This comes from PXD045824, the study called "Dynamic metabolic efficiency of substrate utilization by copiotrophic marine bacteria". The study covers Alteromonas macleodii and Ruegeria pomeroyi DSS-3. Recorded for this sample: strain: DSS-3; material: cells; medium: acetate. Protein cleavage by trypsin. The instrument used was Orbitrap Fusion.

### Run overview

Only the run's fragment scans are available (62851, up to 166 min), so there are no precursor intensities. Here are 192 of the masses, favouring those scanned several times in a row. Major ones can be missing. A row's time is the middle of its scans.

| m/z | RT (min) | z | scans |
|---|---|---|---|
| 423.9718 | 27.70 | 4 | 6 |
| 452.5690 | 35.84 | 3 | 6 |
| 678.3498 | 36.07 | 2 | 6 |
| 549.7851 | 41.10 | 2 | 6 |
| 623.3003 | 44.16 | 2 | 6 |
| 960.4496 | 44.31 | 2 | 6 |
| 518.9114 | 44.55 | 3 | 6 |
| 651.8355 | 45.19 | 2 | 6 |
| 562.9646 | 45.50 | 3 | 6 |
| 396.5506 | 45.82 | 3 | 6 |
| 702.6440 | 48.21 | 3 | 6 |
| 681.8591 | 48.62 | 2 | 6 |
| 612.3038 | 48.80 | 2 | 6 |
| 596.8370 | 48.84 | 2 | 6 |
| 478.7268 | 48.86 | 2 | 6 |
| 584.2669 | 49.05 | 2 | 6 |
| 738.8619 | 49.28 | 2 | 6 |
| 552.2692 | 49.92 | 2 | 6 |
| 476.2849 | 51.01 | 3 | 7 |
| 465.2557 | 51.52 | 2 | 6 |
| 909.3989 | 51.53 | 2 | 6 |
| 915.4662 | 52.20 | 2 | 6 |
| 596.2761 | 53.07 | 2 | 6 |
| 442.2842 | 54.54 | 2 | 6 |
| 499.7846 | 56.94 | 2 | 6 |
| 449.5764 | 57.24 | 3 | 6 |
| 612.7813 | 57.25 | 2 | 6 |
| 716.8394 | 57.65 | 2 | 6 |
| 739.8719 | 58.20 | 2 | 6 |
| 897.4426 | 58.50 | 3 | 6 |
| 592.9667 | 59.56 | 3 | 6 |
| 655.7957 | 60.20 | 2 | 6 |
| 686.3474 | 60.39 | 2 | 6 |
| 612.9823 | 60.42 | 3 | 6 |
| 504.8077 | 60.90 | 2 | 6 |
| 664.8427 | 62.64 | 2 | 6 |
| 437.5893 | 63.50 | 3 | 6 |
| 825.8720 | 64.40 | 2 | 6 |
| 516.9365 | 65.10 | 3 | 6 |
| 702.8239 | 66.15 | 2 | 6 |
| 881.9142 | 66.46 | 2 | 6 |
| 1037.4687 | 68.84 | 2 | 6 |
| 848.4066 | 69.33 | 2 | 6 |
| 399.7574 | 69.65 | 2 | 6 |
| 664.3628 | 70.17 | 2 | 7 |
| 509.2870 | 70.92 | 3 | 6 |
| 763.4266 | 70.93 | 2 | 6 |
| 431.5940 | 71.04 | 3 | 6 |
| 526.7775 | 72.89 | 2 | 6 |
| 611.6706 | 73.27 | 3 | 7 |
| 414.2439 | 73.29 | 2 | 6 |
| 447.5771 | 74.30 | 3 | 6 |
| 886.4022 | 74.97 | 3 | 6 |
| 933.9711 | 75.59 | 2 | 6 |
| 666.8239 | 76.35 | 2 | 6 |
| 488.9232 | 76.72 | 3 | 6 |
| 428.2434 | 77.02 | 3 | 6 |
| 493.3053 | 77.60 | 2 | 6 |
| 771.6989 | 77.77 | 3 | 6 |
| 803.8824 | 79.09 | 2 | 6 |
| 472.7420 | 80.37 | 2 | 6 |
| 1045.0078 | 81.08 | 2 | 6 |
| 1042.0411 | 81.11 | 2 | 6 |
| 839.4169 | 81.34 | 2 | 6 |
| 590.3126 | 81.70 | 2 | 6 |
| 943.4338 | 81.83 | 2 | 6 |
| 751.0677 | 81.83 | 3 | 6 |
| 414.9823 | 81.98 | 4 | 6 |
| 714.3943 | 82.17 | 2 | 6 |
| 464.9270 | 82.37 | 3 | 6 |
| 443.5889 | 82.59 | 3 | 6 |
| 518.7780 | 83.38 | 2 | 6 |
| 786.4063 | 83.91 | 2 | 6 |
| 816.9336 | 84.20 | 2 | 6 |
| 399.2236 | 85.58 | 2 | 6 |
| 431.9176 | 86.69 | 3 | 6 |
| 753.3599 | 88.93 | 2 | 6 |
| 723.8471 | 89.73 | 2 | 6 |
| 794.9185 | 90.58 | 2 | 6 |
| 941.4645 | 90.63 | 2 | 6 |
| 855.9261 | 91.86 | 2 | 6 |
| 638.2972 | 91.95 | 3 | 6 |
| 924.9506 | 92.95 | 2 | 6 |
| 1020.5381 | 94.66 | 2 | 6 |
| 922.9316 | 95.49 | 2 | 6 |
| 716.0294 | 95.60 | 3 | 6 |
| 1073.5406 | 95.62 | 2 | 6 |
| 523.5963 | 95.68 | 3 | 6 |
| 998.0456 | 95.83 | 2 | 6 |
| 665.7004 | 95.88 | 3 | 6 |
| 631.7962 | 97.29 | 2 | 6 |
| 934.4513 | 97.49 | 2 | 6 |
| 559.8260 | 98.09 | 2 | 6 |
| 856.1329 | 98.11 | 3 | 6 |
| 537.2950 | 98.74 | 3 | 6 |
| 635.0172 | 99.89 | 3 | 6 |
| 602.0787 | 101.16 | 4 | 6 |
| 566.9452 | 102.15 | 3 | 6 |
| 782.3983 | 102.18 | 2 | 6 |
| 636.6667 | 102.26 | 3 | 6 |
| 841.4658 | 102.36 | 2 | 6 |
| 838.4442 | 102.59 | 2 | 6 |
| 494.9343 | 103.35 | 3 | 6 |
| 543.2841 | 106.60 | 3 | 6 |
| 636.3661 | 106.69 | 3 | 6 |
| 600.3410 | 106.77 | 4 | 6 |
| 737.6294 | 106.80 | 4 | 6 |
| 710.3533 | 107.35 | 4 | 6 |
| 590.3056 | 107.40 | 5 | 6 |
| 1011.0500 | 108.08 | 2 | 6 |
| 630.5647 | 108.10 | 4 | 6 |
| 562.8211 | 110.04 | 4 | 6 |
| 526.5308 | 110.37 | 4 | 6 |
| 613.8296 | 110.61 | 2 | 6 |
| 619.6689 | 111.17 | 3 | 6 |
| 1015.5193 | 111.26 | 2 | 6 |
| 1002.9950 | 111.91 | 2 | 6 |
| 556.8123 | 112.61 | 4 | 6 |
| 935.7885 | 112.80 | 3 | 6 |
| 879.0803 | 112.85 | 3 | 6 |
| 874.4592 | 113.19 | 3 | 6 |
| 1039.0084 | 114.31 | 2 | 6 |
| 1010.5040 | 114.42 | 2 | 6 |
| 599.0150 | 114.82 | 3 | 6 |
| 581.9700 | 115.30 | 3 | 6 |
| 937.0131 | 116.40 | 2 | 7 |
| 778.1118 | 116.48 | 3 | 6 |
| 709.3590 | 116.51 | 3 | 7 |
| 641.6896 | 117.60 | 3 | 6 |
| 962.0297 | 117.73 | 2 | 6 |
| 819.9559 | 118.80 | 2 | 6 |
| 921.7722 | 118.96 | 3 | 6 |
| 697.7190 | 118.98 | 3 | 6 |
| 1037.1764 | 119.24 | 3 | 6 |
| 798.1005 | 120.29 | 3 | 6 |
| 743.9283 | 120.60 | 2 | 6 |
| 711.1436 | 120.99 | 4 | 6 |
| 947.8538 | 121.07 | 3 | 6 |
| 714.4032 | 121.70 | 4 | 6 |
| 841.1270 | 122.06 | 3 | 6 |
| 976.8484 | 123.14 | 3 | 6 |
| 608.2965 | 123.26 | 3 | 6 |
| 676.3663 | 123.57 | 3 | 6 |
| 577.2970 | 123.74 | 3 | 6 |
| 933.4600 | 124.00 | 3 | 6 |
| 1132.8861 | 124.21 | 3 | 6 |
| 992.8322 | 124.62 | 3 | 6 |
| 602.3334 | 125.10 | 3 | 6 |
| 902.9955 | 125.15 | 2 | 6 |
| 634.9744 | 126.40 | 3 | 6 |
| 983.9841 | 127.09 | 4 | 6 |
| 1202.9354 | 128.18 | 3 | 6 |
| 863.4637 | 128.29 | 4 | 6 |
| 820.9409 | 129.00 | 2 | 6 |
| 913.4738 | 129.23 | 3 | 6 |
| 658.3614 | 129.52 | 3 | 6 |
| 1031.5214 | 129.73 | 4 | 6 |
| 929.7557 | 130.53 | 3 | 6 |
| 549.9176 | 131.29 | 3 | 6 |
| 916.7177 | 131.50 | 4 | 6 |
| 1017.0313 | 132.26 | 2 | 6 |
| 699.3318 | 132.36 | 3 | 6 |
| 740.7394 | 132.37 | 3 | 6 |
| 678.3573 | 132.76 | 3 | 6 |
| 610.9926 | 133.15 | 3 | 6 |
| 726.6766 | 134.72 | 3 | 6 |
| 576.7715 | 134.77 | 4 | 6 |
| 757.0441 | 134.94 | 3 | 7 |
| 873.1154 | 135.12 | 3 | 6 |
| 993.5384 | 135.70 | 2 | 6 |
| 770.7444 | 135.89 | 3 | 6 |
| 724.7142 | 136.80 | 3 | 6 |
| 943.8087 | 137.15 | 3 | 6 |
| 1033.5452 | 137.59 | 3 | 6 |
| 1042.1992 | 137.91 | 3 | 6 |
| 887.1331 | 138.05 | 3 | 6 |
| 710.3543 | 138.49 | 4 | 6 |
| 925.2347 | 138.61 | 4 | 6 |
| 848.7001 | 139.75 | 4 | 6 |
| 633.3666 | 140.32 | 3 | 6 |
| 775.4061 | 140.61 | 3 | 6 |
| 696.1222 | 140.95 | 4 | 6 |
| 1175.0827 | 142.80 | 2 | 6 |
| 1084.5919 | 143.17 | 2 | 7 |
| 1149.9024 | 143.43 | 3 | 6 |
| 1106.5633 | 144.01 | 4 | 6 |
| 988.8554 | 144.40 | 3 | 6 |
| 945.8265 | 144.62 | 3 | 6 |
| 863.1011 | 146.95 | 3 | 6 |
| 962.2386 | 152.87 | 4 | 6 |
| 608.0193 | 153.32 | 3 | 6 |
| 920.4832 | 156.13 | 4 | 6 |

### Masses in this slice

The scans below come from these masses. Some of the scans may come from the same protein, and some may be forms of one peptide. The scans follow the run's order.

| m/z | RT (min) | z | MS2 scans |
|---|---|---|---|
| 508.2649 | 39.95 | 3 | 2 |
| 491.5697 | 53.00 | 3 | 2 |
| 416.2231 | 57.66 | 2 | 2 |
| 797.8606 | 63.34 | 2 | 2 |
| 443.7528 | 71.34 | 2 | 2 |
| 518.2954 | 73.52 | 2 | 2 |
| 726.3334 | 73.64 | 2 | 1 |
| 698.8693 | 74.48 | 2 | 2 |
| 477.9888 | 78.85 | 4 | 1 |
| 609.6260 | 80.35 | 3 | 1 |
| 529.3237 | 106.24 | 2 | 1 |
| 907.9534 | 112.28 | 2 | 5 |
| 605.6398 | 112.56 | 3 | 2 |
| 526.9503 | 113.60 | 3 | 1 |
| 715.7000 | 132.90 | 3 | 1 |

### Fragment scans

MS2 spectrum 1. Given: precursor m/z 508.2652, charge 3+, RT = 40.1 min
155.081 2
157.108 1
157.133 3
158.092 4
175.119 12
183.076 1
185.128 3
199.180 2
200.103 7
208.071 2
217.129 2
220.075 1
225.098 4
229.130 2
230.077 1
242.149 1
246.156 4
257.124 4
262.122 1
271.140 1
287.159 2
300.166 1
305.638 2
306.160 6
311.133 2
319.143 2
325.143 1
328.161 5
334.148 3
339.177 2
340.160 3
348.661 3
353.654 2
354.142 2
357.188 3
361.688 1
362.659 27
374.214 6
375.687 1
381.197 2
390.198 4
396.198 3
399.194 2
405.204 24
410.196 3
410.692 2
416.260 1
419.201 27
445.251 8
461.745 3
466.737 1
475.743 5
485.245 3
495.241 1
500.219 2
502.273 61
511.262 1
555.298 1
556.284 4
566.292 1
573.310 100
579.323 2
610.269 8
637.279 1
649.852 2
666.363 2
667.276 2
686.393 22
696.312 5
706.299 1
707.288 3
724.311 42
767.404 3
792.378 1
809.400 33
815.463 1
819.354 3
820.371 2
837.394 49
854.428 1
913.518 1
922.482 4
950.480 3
Possible sequences:
1. SHRNDGGLIAGAQAR (99%)
Source protein: Tol-Pal system protein TolQ (tolQ, Q5LNU1)
Fragment assignments:
157.11 → y1-H2O
157.13 → int. IA-CO
158.09 → y1-NH3
175.12 → y1
185.13 → int. IA
200.10 → int. AQ
225.10 → b2
229.13 → y2-NH3
230.08 → int. ND
242.15 → int. IAG
246.16 → y2
257.12 → int. GAQ
271.14 → int. AQA
287.16 → y6++
305.64 → b5++
325.14 → b6-H2O++
328.16 → int. AGAQ
334.15 → b6++
353.65 → b7-H2O++
354.14 → b7-NH3++
357.19 → y3-NH3
362.66 → b7++
374.21 → y3
381.20 → b3
410.20 → b8-H2O++
410.69 → b8-NH3++
419.20 → b8++
445.25 → y4
466.74 → b9-H2O++
475.74 → b9++
485.25 → y5-NH3
495.24 → b4
502.27 → y5
511.26 → b10++
556.28 → y6-NH3
573.31 → y6
610.27 → b5
649.85 → y13++
686.39 → y7
696.31 → a7
706.30 → b7-H2O
707.29 → b7-NH3
724.31 → b7
809.40 → a8
820.37 → b8-NH3
837.39 → b8
913.52 → y10
922.48 → a9
950.48 → b9

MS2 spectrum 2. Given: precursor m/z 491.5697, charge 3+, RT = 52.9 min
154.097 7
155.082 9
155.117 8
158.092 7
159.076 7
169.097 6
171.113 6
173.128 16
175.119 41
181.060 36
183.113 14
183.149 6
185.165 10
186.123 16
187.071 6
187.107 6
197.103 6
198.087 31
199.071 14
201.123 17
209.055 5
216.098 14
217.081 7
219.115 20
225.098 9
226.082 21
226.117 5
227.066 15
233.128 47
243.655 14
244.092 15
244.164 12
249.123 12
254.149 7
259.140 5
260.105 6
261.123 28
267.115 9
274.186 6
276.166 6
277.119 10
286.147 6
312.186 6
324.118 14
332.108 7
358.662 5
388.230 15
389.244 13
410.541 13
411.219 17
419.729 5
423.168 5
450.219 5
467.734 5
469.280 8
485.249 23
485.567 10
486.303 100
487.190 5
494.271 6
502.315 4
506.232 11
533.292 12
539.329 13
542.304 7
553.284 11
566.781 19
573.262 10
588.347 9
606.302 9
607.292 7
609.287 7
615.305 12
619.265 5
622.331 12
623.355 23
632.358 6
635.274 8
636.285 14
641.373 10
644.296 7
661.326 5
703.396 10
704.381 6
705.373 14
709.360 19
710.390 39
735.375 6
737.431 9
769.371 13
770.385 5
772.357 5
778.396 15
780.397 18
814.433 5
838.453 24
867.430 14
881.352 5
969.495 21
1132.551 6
Possible sequences:
1. QDPYMQSHPLTR (99%)
Source protein: Peptidase, M48 family (SPO2590, Q5LQA3)
Fragment assignments:
158.09 → y1-NH3
175.12 → y1
186.12 → y3-H2O++
197.10 → int. SH-CO
216.10 → a2
225.10 → int. SH
226.08 → b2-H2O
227.07 → b2-NH3
233.13 → int. PY-CO
243.66 → y4++
244.09 → b2
259.14 → y2-NH3
260.11 → int. MQ
261.12 → int. PY
276.17 → y2
312.19 → y5++
324.12 → b3-NH3
410.54 → y10+++
411.22 → y7-NH3++
419.73 → y7++
423.17 → int. YMQ
469.28 → y4-NH3
485.25 → y8++
485.57 → precursor-H2O+++
486.30 → y4
566.78 → y9++
606.30 → y10-H2O++
615.31 → y10++
623.36 → y5
710.39 → y6
838.45 → y7
969.50 → y8
1132.55 → y9

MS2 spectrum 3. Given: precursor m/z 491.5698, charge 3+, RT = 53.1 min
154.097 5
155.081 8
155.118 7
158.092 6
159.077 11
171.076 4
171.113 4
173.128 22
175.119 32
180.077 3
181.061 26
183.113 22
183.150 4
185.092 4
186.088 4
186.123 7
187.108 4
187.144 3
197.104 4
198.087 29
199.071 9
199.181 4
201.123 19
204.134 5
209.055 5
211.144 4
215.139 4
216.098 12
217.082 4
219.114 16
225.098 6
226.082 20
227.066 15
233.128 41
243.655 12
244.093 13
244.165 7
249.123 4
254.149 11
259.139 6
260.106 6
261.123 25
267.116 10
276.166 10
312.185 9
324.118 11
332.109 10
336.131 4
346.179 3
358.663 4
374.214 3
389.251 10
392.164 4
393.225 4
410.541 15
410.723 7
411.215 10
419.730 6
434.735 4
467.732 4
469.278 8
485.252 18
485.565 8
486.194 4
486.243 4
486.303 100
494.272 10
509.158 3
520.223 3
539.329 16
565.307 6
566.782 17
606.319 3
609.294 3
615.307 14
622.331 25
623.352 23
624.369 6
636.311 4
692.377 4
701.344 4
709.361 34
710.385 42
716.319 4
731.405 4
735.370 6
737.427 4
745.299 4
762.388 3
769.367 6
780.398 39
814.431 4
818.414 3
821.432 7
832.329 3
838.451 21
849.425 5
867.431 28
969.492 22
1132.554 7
Same precursor as scan 2 and at about the same time. The peaks in common include scan 2's y7, y7++, y8, y8++, y9, y9++, y10++ and y10+++.
Possible sequences:
1. QDPYMQSHPLTR (99%)
Source protein: Peptidase, M48 family (SPO2590, Q5LQA3)
Fragment assignments:
158.09 → y1-NH3
175.12 → y1
183.15 → int. PL-CO
186.12 → y3-H2O++
187.14 → int. LT-CO
197.10 → int. SH-CO
211.14 → int. PL
215.14 → int. LT
216.10 → a2
225.10 → int. SH
226.08 → b2-H2O
227.07 → b2-NH3
233.13 → int. PY-CO
243.66 → y4++
244.09 → b2
259.14 → y2-NH3
260.11 → int. MQ
261.12 → int. PY
276.17 → y2
312.19 → y5++
324.12 → b3-NH3
389.25 → y3
392.16 → int. PYM
410.54 → y10+++
410.72 → y7-H2O++
411.22 → y7-NH3++
419.73 → y7++
469.28 → y4-NH3
485.25 → y8++
485.57 → precursor-H2O+++
486.19 → b4-H2O
486.30 → y4
520.22 → int. PYMQ
566.78 → y9++
615.31 → y10++
692.38 → y6-H2O
745.30 → b6-H2O
821.43 → y7-NH3
832.33 → b7-H2O
838.45 → y7
969.49 → y8
1132.55 → y9

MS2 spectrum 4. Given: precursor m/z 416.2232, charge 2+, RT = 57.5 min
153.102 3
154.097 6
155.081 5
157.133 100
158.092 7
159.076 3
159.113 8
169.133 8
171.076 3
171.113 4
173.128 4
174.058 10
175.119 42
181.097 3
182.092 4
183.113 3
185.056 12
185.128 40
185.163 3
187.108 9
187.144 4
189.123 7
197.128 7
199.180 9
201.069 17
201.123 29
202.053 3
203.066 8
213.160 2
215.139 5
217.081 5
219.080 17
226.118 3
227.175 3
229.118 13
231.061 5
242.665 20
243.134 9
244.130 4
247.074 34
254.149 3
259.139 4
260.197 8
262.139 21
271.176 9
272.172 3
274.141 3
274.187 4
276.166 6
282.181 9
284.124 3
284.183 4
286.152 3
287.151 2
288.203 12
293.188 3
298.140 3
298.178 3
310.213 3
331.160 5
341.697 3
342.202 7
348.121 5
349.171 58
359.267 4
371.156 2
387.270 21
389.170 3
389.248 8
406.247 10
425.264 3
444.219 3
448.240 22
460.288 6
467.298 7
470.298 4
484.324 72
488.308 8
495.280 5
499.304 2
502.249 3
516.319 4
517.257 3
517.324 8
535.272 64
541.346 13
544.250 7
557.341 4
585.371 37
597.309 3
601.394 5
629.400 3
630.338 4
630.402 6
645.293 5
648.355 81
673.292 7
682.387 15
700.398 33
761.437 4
Possible sequences:
1. MDTPVLR (99%)
Source protein: Acetyltransferase, GNAT family (SPO1767, Q5LSK0)
Fragment assignments:
158.09 → y1-NH3
175.12 → y1
219.08 → a2
242.67 → y4++
247.07 → b2
271.18 → y2-NH3
284.18 → y5-H2O++
288.20 → y2
293.19 → y5++
298.18 → int. TPV
310.21 → int. PVL
341.70 → y6-H2O++
348.12 → b3
387.27 → y3
467.30 → y4-NH3
484.32 → y4
585.37 → y5
682.39 → y6-H2O
700.40 → y6
Apparently also in the isolation window: ALLSVSDK/2 at m/z 416.74, with b2 185.13, y2 262.14, y3 349.17, y4 448.24, y5 535.27, y6 648.36, y7 761.44

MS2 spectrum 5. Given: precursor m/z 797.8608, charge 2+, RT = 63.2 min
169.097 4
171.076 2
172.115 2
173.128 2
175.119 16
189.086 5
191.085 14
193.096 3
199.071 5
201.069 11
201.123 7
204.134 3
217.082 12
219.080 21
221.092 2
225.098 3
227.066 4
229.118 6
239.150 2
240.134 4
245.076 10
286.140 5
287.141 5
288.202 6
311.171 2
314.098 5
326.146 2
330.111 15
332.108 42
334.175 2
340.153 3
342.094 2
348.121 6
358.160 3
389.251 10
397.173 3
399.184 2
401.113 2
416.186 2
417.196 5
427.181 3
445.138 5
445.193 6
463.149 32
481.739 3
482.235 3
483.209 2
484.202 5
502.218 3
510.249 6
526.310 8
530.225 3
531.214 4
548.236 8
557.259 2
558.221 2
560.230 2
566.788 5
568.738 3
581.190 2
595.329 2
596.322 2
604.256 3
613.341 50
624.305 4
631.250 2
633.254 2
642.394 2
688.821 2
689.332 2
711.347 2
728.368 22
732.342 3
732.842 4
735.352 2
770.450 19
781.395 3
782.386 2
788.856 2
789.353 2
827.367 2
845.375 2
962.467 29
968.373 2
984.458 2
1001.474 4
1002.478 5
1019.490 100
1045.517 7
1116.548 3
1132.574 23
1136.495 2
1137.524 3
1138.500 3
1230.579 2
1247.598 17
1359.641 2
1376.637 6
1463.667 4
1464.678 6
Possible sequences:
1. MSEDLGYADSHTIR (99%)
Source protein: Uncharacterized protein (SPO1996, Q5LRX5)
Fragment assignments:
175.12 → y1
189.09 → int. SE-CO
191.09 → a2
193.10 → int. GY-CO
199.07 → int. SE-H2O
201.07 → b2-H2O
201.12 → int. DL-CO
217.08 → int. SE
219.08 → b2
221.09 → int. GY
225.10 → int. SH
227.07 → int. ED-H2O
229.12 → int. DL
245.08 → int. ED
286.14 → int. DLG
288.20 → y2
314.10 → int. SED-H2O
326.15 → int. SHT
330.11 → b3-H2O
332.11 → int. SED
334.18 → int. LGY
340.15 → int. EDL-H2O
348.12 → b3
358.16 → int. EDL
389.25 → y3
445.14 → b4-H2O
445.19 → int. SEDL
463.15 → b4
481.74 → y8++
510.25 → y9++
526.31 → y4
558.22 → b5-H2O
566.79 → y10++
595.33 → y5-H2O
613.34 → y5
624.31 → y11++
633.25 → b6
688.82 → y12++
711.35 → y6-NH3
728.37 → y6
732.34 → y13++
732.84 → y13++ M+1
781.40 → y7-H2O
782.39 → y7-NH3
788.86 → precursor-H2O++
789.35 → precursor-NH3++
962.47 → y8
1001.47 → y9-H2O
1019.49 → y9
1132.57 → y10
1230.58 → y11-NH3
1247.60 → y11
1376.64 → y12
1463.67 → y13
1464.68 → y13 M+1

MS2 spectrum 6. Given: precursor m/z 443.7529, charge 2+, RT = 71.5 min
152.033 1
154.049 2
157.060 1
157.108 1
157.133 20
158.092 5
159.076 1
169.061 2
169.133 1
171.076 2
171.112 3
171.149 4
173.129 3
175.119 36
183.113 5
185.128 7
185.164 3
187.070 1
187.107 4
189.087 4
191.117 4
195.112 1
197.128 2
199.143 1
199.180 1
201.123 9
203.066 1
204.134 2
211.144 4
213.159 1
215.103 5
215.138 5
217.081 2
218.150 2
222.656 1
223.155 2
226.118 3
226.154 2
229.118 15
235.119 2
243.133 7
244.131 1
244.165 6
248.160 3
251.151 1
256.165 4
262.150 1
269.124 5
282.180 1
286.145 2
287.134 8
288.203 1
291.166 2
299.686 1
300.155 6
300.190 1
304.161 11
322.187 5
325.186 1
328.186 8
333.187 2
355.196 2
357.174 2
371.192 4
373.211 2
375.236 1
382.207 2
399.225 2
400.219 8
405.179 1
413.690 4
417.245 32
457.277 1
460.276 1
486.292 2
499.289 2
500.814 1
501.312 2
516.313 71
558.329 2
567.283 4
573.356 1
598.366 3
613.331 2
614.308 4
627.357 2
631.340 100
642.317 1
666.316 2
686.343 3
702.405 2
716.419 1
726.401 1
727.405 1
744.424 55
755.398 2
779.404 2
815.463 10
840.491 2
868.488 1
Possible sequences:
1. AALDVLER (99%)
Source protein: Peptidase, M48 family (SPO2590, Q5LQA3)
Fragment assignments:
157.11 → y1-H2O
157.13 → int. AL-CO
158.09 → y1-NH3
175.12 → y1
185.13 → int. AL
185.16 → int. VL-CO
187.11 → int. DV-CO
201.12 → int. LD-CO
213.16 → int. VL
215.10 → int. DV
215.14 → int. LE-CO
229.12 → int. LD
243.13 → int. LE
256.17 → b3
287.13 → y2-NH3
300.16 → int. ALD
304.16 → y2
328.19 → int. LDV
371.19 → b4
399.23 → y7-H2O++
400.22 → y3-NH3
417.25 → y3
499.29 → y4-NH3
516.31 → y4
613.33 → y5-H2O
614.31 → y5-NH3
631.34 → y5
744.42 → y6
815.46 → y7

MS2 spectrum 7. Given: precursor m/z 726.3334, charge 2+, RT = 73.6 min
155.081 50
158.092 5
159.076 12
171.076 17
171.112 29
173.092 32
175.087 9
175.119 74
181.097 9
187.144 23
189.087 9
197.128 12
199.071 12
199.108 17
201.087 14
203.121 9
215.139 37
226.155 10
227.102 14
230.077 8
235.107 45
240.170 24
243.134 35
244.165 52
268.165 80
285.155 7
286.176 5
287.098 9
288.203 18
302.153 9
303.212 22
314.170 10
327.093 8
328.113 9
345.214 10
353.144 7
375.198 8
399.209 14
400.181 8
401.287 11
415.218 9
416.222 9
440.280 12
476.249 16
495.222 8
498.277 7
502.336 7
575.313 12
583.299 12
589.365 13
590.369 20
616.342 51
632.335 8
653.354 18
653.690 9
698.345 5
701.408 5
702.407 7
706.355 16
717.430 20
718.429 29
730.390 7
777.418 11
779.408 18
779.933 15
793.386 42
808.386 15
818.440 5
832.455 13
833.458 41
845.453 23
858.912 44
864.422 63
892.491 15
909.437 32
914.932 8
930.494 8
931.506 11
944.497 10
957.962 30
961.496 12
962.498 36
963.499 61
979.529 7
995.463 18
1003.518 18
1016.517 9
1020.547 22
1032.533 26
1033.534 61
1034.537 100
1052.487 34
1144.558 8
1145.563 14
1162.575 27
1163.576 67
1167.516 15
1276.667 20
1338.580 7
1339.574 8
Possible sequences:
1. LGNDGMASMVTAER (99%)
Source protein: Peptidase, M48 family (SPO2590, Q5LQA3)
Fragment assignments:
158.09 → y1-NH3
171.11 → b2
175.12 → y1
285.16 → b3
375.20 → y3
400.18 → b4
476.25 → y4
575.31 → y5
706.36 → y6
793.39 → y7
864.42 → y8
995.46 → y9
1052.49 → y10
1167.52 → y11
1338.58 → y13
1339.57 → y13 M+1

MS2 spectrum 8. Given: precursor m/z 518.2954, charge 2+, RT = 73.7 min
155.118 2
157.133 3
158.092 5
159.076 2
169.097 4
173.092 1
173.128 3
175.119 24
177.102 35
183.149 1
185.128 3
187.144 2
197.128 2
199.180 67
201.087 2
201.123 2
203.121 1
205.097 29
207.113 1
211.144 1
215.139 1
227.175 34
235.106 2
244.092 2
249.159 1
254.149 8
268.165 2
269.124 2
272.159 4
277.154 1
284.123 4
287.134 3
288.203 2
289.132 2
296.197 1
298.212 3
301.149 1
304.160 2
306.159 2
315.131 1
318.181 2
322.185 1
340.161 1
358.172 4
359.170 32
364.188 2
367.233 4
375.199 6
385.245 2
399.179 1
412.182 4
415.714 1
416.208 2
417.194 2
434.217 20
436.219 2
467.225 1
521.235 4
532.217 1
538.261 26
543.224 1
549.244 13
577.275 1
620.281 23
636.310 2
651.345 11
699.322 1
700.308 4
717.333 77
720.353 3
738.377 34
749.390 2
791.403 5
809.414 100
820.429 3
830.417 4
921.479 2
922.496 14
Possible sequences:
1. LLASIYAER (99%)
Source protein: Uncharacterized protein (SPO1996, Q5LRX5)
Fragment assignments:
157.13 → int. LA-CO
158.09 → y1-NH3
159.08 → int. AS
173.09 → int. AE-CO
173.13 → int. SI-CO
175.12 → y1
185.13 → int. LA
199.18 → a2
201.09 → int. AE
201.12 → int. SI
207.11 → int. YA-CO
227.18 → b2
235.11 → int. YA
249.16 → int. IY-CO
254.15 → int. LAS-H2O
272.16 → int. LAS
277.15 → int. IY
287.13 → y2-NH3
298.21 → b3
304.16 → y2
358.17 → y3-NH3
364.19 → int. SIY
367.23 → b4-H2O
375.20 → y3
385.25 → b4
521.24 → y4-NH3
538.26 → y4
651.35 → y5
738.38 → y6
791.40 → y7-H2O
809.41 → y7
922.50 → y8
Apparently also in the isolation window: GFLPADQMR/2 at m/z 517.76, with b2 205.10, y2 306.16, b3 318.18, y3 434.22, y4 549.24, y5 620.28, y6 717.33, y7 830.42

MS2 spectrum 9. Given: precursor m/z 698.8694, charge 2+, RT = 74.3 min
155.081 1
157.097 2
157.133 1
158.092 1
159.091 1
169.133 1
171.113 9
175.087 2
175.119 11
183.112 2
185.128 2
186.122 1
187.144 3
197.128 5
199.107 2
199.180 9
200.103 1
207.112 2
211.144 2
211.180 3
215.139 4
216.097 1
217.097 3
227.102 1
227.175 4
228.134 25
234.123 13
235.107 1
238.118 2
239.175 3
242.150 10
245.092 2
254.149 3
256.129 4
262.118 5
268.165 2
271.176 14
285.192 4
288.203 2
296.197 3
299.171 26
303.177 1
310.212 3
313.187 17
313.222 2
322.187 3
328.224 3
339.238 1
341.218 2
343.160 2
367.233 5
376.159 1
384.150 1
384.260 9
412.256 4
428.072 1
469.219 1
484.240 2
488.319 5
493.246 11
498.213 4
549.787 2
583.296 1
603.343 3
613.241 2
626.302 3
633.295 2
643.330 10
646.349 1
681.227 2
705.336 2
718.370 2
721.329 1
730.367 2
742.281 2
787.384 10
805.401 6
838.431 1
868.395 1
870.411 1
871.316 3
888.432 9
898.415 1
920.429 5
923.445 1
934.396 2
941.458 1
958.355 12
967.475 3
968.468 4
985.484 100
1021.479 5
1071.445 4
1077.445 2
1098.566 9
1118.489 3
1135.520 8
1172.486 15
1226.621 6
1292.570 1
Possible sequences:
1. AVGALPTGSPGWQR (99%)
Source protein: Peptidase, M48 family (SPO2590, Q5LQA3)
Fragment assignments:
155.08 → int. PG
157.10 → int. VG
157.13 → int. AL-CO
158.09 → y1-NH3
159.09 → imm. W
171.11 → b2
175.12 → y1
185.13 → int. AL
199.11 → int. PT
211.14 → int. LP
228.13 → b3
238.12 → int. PTG-H2O
242.15 → int. GAL
256.13 → int. PTG
271.18 → a4
299.17 → b4
303.18 → y2
341.22 → int. VGAL
343.16 → int. PTGS
384.26 → a5
412.26 → b5
469.22 → int. PGWQ
484.24 → y9-H2O++
493.25 → y9++
549.79 → y10++
626.30 → y5-NH3
643.33 → y5
730.37 → y6
787.38 → y7
888.43 → y8
967.48 → y9-H2O
985.48 → y9
1098.57 → y10
1226.62 → y12
Apparently also in the isolation window: NFNTDSDDSILR/2 at m/z 698.82, with b2 262.12, y2 288.20, b3 376.16, y4 488.32, y5 603.34, y6 718.37, y7 805.40, y8 920.43, y9 1021.48, y10 1135.52

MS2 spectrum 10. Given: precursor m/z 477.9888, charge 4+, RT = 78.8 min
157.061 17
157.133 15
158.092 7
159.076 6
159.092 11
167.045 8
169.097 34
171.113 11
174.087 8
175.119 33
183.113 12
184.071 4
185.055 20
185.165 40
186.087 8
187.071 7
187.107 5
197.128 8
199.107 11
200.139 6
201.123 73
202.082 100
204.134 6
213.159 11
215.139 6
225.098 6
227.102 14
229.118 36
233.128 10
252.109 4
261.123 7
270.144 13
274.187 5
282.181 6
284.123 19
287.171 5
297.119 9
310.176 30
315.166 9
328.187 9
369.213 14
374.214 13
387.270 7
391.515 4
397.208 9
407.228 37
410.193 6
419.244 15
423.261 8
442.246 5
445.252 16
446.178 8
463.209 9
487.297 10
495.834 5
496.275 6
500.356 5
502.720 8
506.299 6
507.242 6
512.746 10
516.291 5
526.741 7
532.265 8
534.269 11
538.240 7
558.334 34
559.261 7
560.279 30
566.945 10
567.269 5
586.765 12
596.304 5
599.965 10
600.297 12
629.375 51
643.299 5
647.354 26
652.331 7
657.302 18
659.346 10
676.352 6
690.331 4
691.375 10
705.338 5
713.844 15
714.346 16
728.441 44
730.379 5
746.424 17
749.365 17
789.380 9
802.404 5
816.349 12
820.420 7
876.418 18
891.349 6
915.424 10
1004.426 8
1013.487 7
Possible sequences:
1. SNIPALGGWHSHNDLYK (99%)
Source protein: Uncharacterized protein (SPO1996, Q5LRX5)
Fragment assignments:
159.09 → imm. W
174.09 → a2
184.07 → b2-H2O
185.06 → b2-NH3
202.08 → b2
282.18 → int. IPA
287.17 → a3
310.18 → y2
315.17 → b3
423.26 → y3
507.24 → y8++
532.27 → y14+++
652.33 → y5
657.30 → y11++
705.34 → y12-NH3++
713.84 → y12++
714.35 → y12++ M+1
749.37 → y13++
789.38 → y6
876.42 → y7
1013.49 → y8
Apparently also in the isolation window: LVERDTAEGGHVLDLMR/4 at m/z 478.50, with y1 175.12, b2 213.16, y3 419.24, y4 534.27, y5 647.35, y6 746.42

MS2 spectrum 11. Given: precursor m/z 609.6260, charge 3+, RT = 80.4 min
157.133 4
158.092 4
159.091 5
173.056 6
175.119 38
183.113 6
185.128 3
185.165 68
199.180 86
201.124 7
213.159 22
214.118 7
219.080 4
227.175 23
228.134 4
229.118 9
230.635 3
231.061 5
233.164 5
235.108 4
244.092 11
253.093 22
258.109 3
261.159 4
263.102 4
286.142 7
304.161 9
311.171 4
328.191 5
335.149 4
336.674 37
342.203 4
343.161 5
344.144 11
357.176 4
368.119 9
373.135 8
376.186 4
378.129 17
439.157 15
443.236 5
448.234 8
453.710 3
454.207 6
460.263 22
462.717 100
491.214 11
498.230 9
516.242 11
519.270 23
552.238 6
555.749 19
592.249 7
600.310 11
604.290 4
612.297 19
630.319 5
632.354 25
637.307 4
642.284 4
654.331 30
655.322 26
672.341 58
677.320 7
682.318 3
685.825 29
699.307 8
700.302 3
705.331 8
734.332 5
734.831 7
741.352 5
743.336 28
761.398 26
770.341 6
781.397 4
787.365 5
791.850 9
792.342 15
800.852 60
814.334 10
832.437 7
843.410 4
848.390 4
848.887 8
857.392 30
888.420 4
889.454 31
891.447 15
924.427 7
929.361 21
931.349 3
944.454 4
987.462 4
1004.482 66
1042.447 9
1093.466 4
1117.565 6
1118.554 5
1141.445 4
Possible sequences:
1. ILDDFIADHDPDRER (99%)
Source protein: Acetyltransferase, GNAT family (SPO1767, Q5LSK0)
Fragment assignments:
157.13 → int. IA-CO
158.09 → y1-NH3
175.12 → y1
185.13 → int. IA
199.18 → a2
201.12 → int. LD-CO
227.18 → b2
229.12 → int. LD
230.64 → y3++
231.06 → int. DD
233.16 → int. FI-CO
235.11 → int. DF-CO
253.09 → int. DH
261.16 → int. FI
263.10 → int. DF
304.16 → y2
336.67 → y5++
342.20 → b3
344.14 → int. LDD
368.12 → int. DHD
376.19 → int. DFI
378.13 → int. DDF
439.16 → int. ADHD
443.24 → y3-NH3
453.71 → y7-H2O++
454.21 → y7-NH3++
460.26 → y3
462.72 → y7++
491.21 → int. LDDF
498.23 → int. PDRE
555.75 → y9++
612.30 → y10++
654.33 → y5-H2O
672.34 → y5
685.83 → y11++
734.33 → y12-H2O++
734.83 → y12-NH3++
743.34 → y12++
770.34 → y6-NH3
787.37 → y6
791.85 → y13-H2O++
792.34 → y13-NH3++
800.85 → y13++
848.39 → y14-H2O++
848.89 → y14-NH3++
857.39 → y14++
924.43 → y7
1093.47 → y9-NH3
Apparently also in the isolation window: VLDGAEIAC(+57.02)IR/2 at m/z 608.82, with b2 213.16, y3 448.23, y4 519.27, y5 632.35, y6 761.40, y7 832.44, y8 889.45, y9 1004.48, y10 1117.57

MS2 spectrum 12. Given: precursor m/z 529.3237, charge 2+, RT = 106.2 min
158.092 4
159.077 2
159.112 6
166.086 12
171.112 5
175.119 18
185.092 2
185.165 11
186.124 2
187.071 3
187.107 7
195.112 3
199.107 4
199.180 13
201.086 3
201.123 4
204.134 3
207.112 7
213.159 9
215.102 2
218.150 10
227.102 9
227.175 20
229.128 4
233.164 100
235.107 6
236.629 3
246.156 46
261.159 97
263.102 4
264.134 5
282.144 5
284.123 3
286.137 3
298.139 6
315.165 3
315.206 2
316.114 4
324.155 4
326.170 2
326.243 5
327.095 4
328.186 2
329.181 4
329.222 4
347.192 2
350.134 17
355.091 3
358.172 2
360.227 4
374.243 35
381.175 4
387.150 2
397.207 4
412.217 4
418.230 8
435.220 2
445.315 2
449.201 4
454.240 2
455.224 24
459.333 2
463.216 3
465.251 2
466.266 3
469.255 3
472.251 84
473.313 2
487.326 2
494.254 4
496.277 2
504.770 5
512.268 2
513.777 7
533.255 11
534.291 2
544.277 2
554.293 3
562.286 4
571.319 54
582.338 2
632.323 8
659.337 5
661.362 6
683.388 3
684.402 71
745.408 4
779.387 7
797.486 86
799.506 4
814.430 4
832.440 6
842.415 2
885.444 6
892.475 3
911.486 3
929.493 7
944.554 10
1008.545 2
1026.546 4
Possible sequences:
1. LFLLVPEAR (99%)
Source protein: Acetyltransferase, GNAT family (SPO1767, Q5LSK0)
Fragment assignments:
158.09 → y1-NH3
175.12 → y1
185.17 → int. LV-CO
199.11 → int. PE-CO
199.18 → int. LL-CO
201.09 → int. EA
213.16 → int. LV
227.10 → int. PE
227.18 → int. LL
229.13 → y2-NH3
233.16 → a2
236.63 → y4++
246.16 → y2
261.16 → b2
298.14 → int. PEA
326.17 → int. VPE
326.24 → int. LLV
358.17 → y3-NH3
374.24 → b3
397.21 → int. VPEA
454.24 → y4-H2O
455.22 → y4-NH3
459.33 → a4
472.25 → y4
473.31 → int. FLLV
487.33 → b4
554.29 → y5-NH3
571.32 → y5
684.40 → y6
797.49 → y7
944.55 → y8
Apparently also in the isolation window: VSFDLPPSLVDAEAK/3 at m/z 529.95, with b2 187.11, y2 218.15, y3 347.19, y4 418.23, b4 449.20, y5 533.26, b5 562.29, y6 632.32, b6 659.34, y7 745.41, y8 832.44, y9 929.49, y10 1026.55

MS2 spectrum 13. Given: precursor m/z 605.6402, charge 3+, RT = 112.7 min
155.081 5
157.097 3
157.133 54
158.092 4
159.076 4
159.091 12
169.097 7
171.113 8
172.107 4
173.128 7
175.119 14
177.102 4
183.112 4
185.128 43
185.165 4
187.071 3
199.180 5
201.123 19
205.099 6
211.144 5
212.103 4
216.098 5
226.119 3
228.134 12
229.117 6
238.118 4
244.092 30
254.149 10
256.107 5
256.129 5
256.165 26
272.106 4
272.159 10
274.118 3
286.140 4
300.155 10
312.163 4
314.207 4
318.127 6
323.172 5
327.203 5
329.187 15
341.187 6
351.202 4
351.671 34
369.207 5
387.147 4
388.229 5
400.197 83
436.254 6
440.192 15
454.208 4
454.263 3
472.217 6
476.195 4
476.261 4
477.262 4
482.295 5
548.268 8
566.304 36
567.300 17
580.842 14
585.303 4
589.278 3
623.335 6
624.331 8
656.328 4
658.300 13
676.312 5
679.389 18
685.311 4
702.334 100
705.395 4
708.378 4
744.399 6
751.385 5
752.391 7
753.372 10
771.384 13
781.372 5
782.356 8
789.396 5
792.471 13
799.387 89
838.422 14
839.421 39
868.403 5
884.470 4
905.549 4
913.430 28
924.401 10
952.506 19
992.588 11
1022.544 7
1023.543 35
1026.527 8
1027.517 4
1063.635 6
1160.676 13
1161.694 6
Possible sequences:
1. IGTMWSIINPPGC(+57.02)VNR (99%)
Source protein: Uncharacterized protein (SPO1996, Q5LRX5)
Fragment assignments:
158.09 → y1-NH3
159.09 → imm. W
171.11 → b2
175.12 → y1
254.15 → b3-H2O
272.16 → b3
314.21 → int. SII
351.67 → y6++
388.23 → y3
400.20 → y7++
476.20 → int. GTMW
589.28 → b5
658.30 → b6-H2O
676.31 → b6
685.31 → y6-NH3
702.33 → y6
771.38 → b7-H2O
782.36 → y7-NH3
789.40 → b7
799.39 → y7
884.47 → b8-H2O
913.43 → y8
Apparently also in the isolation window: AGDLADLPASLILPQGHK/3 at m/z 606.00, with b3 244.09, y5 566.30, b7 656.33, y6 679.39, b8 753.37, y7 792.47, y8 905.55, y9 992.59, y11 1160.68

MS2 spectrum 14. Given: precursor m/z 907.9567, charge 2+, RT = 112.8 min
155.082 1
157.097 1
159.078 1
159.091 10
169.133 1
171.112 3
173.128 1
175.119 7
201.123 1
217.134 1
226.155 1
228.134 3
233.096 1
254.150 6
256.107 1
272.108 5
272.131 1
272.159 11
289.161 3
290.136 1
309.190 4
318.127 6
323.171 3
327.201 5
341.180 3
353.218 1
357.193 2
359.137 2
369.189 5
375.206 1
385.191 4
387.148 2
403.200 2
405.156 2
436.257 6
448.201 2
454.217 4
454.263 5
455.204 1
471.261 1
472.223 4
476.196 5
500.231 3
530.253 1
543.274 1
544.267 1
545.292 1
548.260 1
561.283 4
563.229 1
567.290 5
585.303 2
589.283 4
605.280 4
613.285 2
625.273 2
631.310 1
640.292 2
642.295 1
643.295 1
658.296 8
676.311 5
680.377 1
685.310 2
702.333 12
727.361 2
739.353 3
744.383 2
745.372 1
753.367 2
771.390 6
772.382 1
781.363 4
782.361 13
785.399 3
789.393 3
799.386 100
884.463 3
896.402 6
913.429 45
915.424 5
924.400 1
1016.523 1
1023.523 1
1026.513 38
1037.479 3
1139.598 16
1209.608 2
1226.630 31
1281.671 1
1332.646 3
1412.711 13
The same neutral mass as scan 13, at another charge and at about the same time. The peaks in common include that scan's b3, b5, b6, b7, y1, y6, y7 and y8.
Possible sequences:
1. IGTMWSIINPPGC(+57.02)VNR (99%)
Source protein: Uncharacterized protein (SPO1996, Q5LRX5)
Fragment assignments:
155.08 → int. PG
159.08 → int. GT
159.09 → imm. W
171.11 → b2
173.13 → int. SI-CO
175.12 → y1
201.12 → int. SI
228.13 → int. IN
233.10 → int. TM
254.15 → b3-H2O
272.13 → y2-NH3
272.16 → b3
289.16 → y2
318.13 → int. MW
375.21 → a4
385.19 → b4-H2O
387.15 → int. MWS-H2O
403.20 → b4
405.16 → int. MWS
476.20 → int. GTMW
530.25 → y4-H2O
548.26 → y4
561.28 → a5
589.28 → b5
605.28 → y5
625.27 → int. PPGC(+57.02)VN
658.30 → b6-H2O
676.31 → b6
685.31 → y6-NH3
702.33 → y6
771.39 → b7-H2O
772.38 → y13++
782.36 → y7-NH3
789.39 → b7
799.39 → y7
884.46 → b8-H2O
896.40 → y8-NH3
913.43 → y8
1016.52 → b9
1026.51 → y9
1139.60 → y10
1209.61 → y11-NH3
1226.63 → y11
1412.71 → y12

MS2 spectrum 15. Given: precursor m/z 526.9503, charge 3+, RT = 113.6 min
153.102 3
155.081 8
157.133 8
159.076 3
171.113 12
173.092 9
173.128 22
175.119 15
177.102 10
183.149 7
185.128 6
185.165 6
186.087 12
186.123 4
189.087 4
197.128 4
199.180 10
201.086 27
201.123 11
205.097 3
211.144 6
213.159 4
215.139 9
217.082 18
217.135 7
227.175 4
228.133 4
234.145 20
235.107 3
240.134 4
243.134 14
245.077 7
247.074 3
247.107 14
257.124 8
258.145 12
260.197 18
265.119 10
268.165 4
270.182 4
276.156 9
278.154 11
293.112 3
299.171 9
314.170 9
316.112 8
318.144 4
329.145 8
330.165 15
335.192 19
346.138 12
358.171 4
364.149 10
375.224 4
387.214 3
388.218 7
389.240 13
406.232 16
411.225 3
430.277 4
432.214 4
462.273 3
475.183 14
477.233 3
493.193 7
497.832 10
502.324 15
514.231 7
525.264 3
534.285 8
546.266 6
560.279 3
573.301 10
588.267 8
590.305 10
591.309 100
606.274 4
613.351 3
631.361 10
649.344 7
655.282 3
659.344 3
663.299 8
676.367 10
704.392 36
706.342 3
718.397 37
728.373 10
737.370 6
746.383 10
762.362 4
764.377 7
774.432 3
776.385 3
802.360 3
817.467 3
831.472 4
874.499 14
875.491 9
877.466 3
Possible sequences:
1. EYAELVGLIGQATSK (99%)
Source protein: Uncharacterized protein (SPO1996, Q5LRX5)
Fragment assignments:
234.15 → y2
257.12 → int. GQA
265.12 → a2
270.18 → int. LVG
293.11 → b2
299.17 → int. IGQ
314.17 → int. AEL
335.19 → y3
346.14 → b3-H2O
358.17 → int. GQAT
364.15 → b3
388.22 → y4-H2O
406.23 → y4
475.18 → b4-H2O
477.23 → int. YAEL
493.19 → b4
534.29 → y5
573.30 → y6-H2O
588.27 → b5-H2O
591.31 → y6
606.27 → b5
704.39 → y7
762.36 → b7
817.47 → y8
874.50 → y9
Apparently also in the isolation window: SLKGWSSLSELLEK/3 at m/z 526.29, with b2 201.12, y2 276.16, y3 389.24, y4 502.32, y5 631.36, y6 718.40, b7 746.38

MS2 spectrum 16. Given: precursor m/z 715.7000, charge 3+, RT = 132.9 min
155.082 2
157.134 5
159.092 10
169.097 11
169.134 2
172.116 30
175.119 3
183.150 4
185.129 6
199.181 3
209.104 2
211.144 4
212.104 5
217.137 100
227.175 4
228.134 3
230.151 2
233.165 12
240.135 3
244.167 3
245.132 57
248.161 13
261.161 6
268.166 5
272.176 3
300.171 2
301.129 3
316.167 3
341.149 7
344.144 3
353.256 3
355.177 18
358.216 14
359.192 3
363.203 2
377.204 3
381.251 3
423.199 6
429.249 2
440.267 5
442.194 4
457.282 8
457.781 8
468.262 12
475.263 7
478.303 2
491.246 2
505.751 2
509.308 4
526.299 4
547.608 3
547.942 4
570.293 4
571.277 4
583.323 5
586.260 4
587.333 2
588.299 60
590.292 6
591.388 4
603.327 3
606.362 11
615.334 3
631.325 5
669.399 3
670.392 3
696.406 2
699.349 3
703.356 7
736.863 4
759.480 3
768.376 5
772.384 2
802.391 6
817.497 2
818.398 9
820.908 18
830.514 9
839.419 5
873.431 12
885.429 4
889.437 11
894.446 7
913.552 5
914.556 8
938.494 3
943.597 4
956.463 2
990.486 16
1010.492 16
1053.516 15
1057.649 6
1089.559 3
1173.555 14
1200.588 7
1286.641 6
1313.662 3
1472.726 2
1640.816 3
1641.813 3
Possible sequences:
1. MIIFPAWLYHAVDPNETK (99%)
Source protein: Uncharacterized protein (SPO1996, Q5LRX5)
Fragment assignments:
159.09 → imm. W
169.10 → int. PA
199.18 → int. II-CO
209.10 → int. HA
212.10 → int. PN
217.14 → a2
227.18 → int. II
230.15 → y2-H2O
233.17 → int. IF-CO
245.13 → b2
248.16 → y2
261.16 → int. IF
272.18 → int. WL-CO
300.17 → int. WL
301.13 → int. YH
316.17 → int. FPA
341.15 → int. PNE
355.18 → int. PAW
358.22 → b3
359.19 → y3-H2O
377.20 → y3
423.20 → int. HAVD
429.25 → int. IFPA
442.19 → int. PNET
468.26 → int. PAWL
491.25 → y4
505.75 → y9++
570.29 → y5-H2O
571.28 → y5-NH3
588.30 → y5
631.33 → int. PAWLY
736.86 → y12++
772.38 → y13++
802.39 → y7
820.91 → y14++
873.43 → y8
885.43 → y15-H2O++
894.45 → y15++
1010.49 → y9
1173.56 → y10
1286.64 → y11
1472.73 → y12
1640.82 → y14
1641.81 → y14 M+1

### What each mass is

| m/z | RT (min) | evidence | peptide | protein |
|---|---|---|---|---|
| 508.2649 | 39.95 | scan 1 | SHRNDGGLIAGAQAR | tolQ |
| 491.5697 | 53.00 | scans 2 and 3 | QDPYMQSHPLTR | Peptidase, M48 family (Q5LQA3) |
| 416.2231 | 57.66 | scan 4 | MDTPVLR | Acetyltransferase, GNAT family (Q5LSK0) |
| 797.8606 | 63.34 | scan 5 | MSEDLGYADSHTIR | Uncharacterized protein (Q5LRX5) |
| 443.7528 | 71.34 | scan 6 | AALDVLER | Peptidase, M48 family (Q5LQA3) |
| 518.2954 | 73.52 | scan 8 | LLASIYAER | Uncharacterized protein (Q5LRX5) |
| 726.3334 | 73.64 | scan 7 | LGNDGMASMVTAER | Peptidase, M48 family (Q5LQA3) |
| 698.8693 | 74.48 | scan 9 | AVGALPTGSPGWQR | Peptidase, M48 family (Q5LQA3) |
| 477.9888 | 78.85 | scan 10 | SNIPALGGWHSHNDLYK | Uncharacterized protein (Q5LRX5) |
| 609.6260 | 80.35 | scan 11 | ILDDFIADHDPDRER | Acetyltransferase, GNAT family (Q5LSK0) |
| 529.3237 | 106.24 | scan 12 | LFLLVPEAR | Acetyltransferase, GNAT family (Q5LSK0) |
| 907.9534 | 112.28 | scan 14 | IGTMWSIINPPGC(+57.02)VNR | Uncharacterized protein (Q5LRX5) |
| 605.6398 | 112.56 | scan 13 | IGTMWSIINPPGC(+57.02)VNR | Uncharacterized protein (Q5LRX5) |
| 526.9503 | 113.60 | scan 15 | EYAELVGLIGQATSK | Uncharacterized protein (Q5LRX5) |
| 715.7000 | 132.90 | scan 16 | MIIFPAWLYHAVDPNETK | Uncharacterized protein (Q5LRX5) |

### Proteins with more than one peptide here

- Scans 2, 3, 6, 7 and 9: 4 peptides of Peptidase, M48 family (SPO2590, Q5LQA3). These scans cover residues 209-220, 361-368, 390-403 and 420-433 of its 449 residues.
- Scans 4, 11 and 12: 3 peptides of Acetyltransferase, GNAT family (SPO1767, Q5LSK0). These scans cover residues 1-7, 42-56 and 84-92 of its 160 residues.
- Scans 5, 8, 10, 13, 14, 15 and 16: 6 peptides of Uncharacterized protein (SPO1996, Q5LRX5). These scans cover residues 99-107, 117-133, 136-180 and 243-260 of its 281 residues.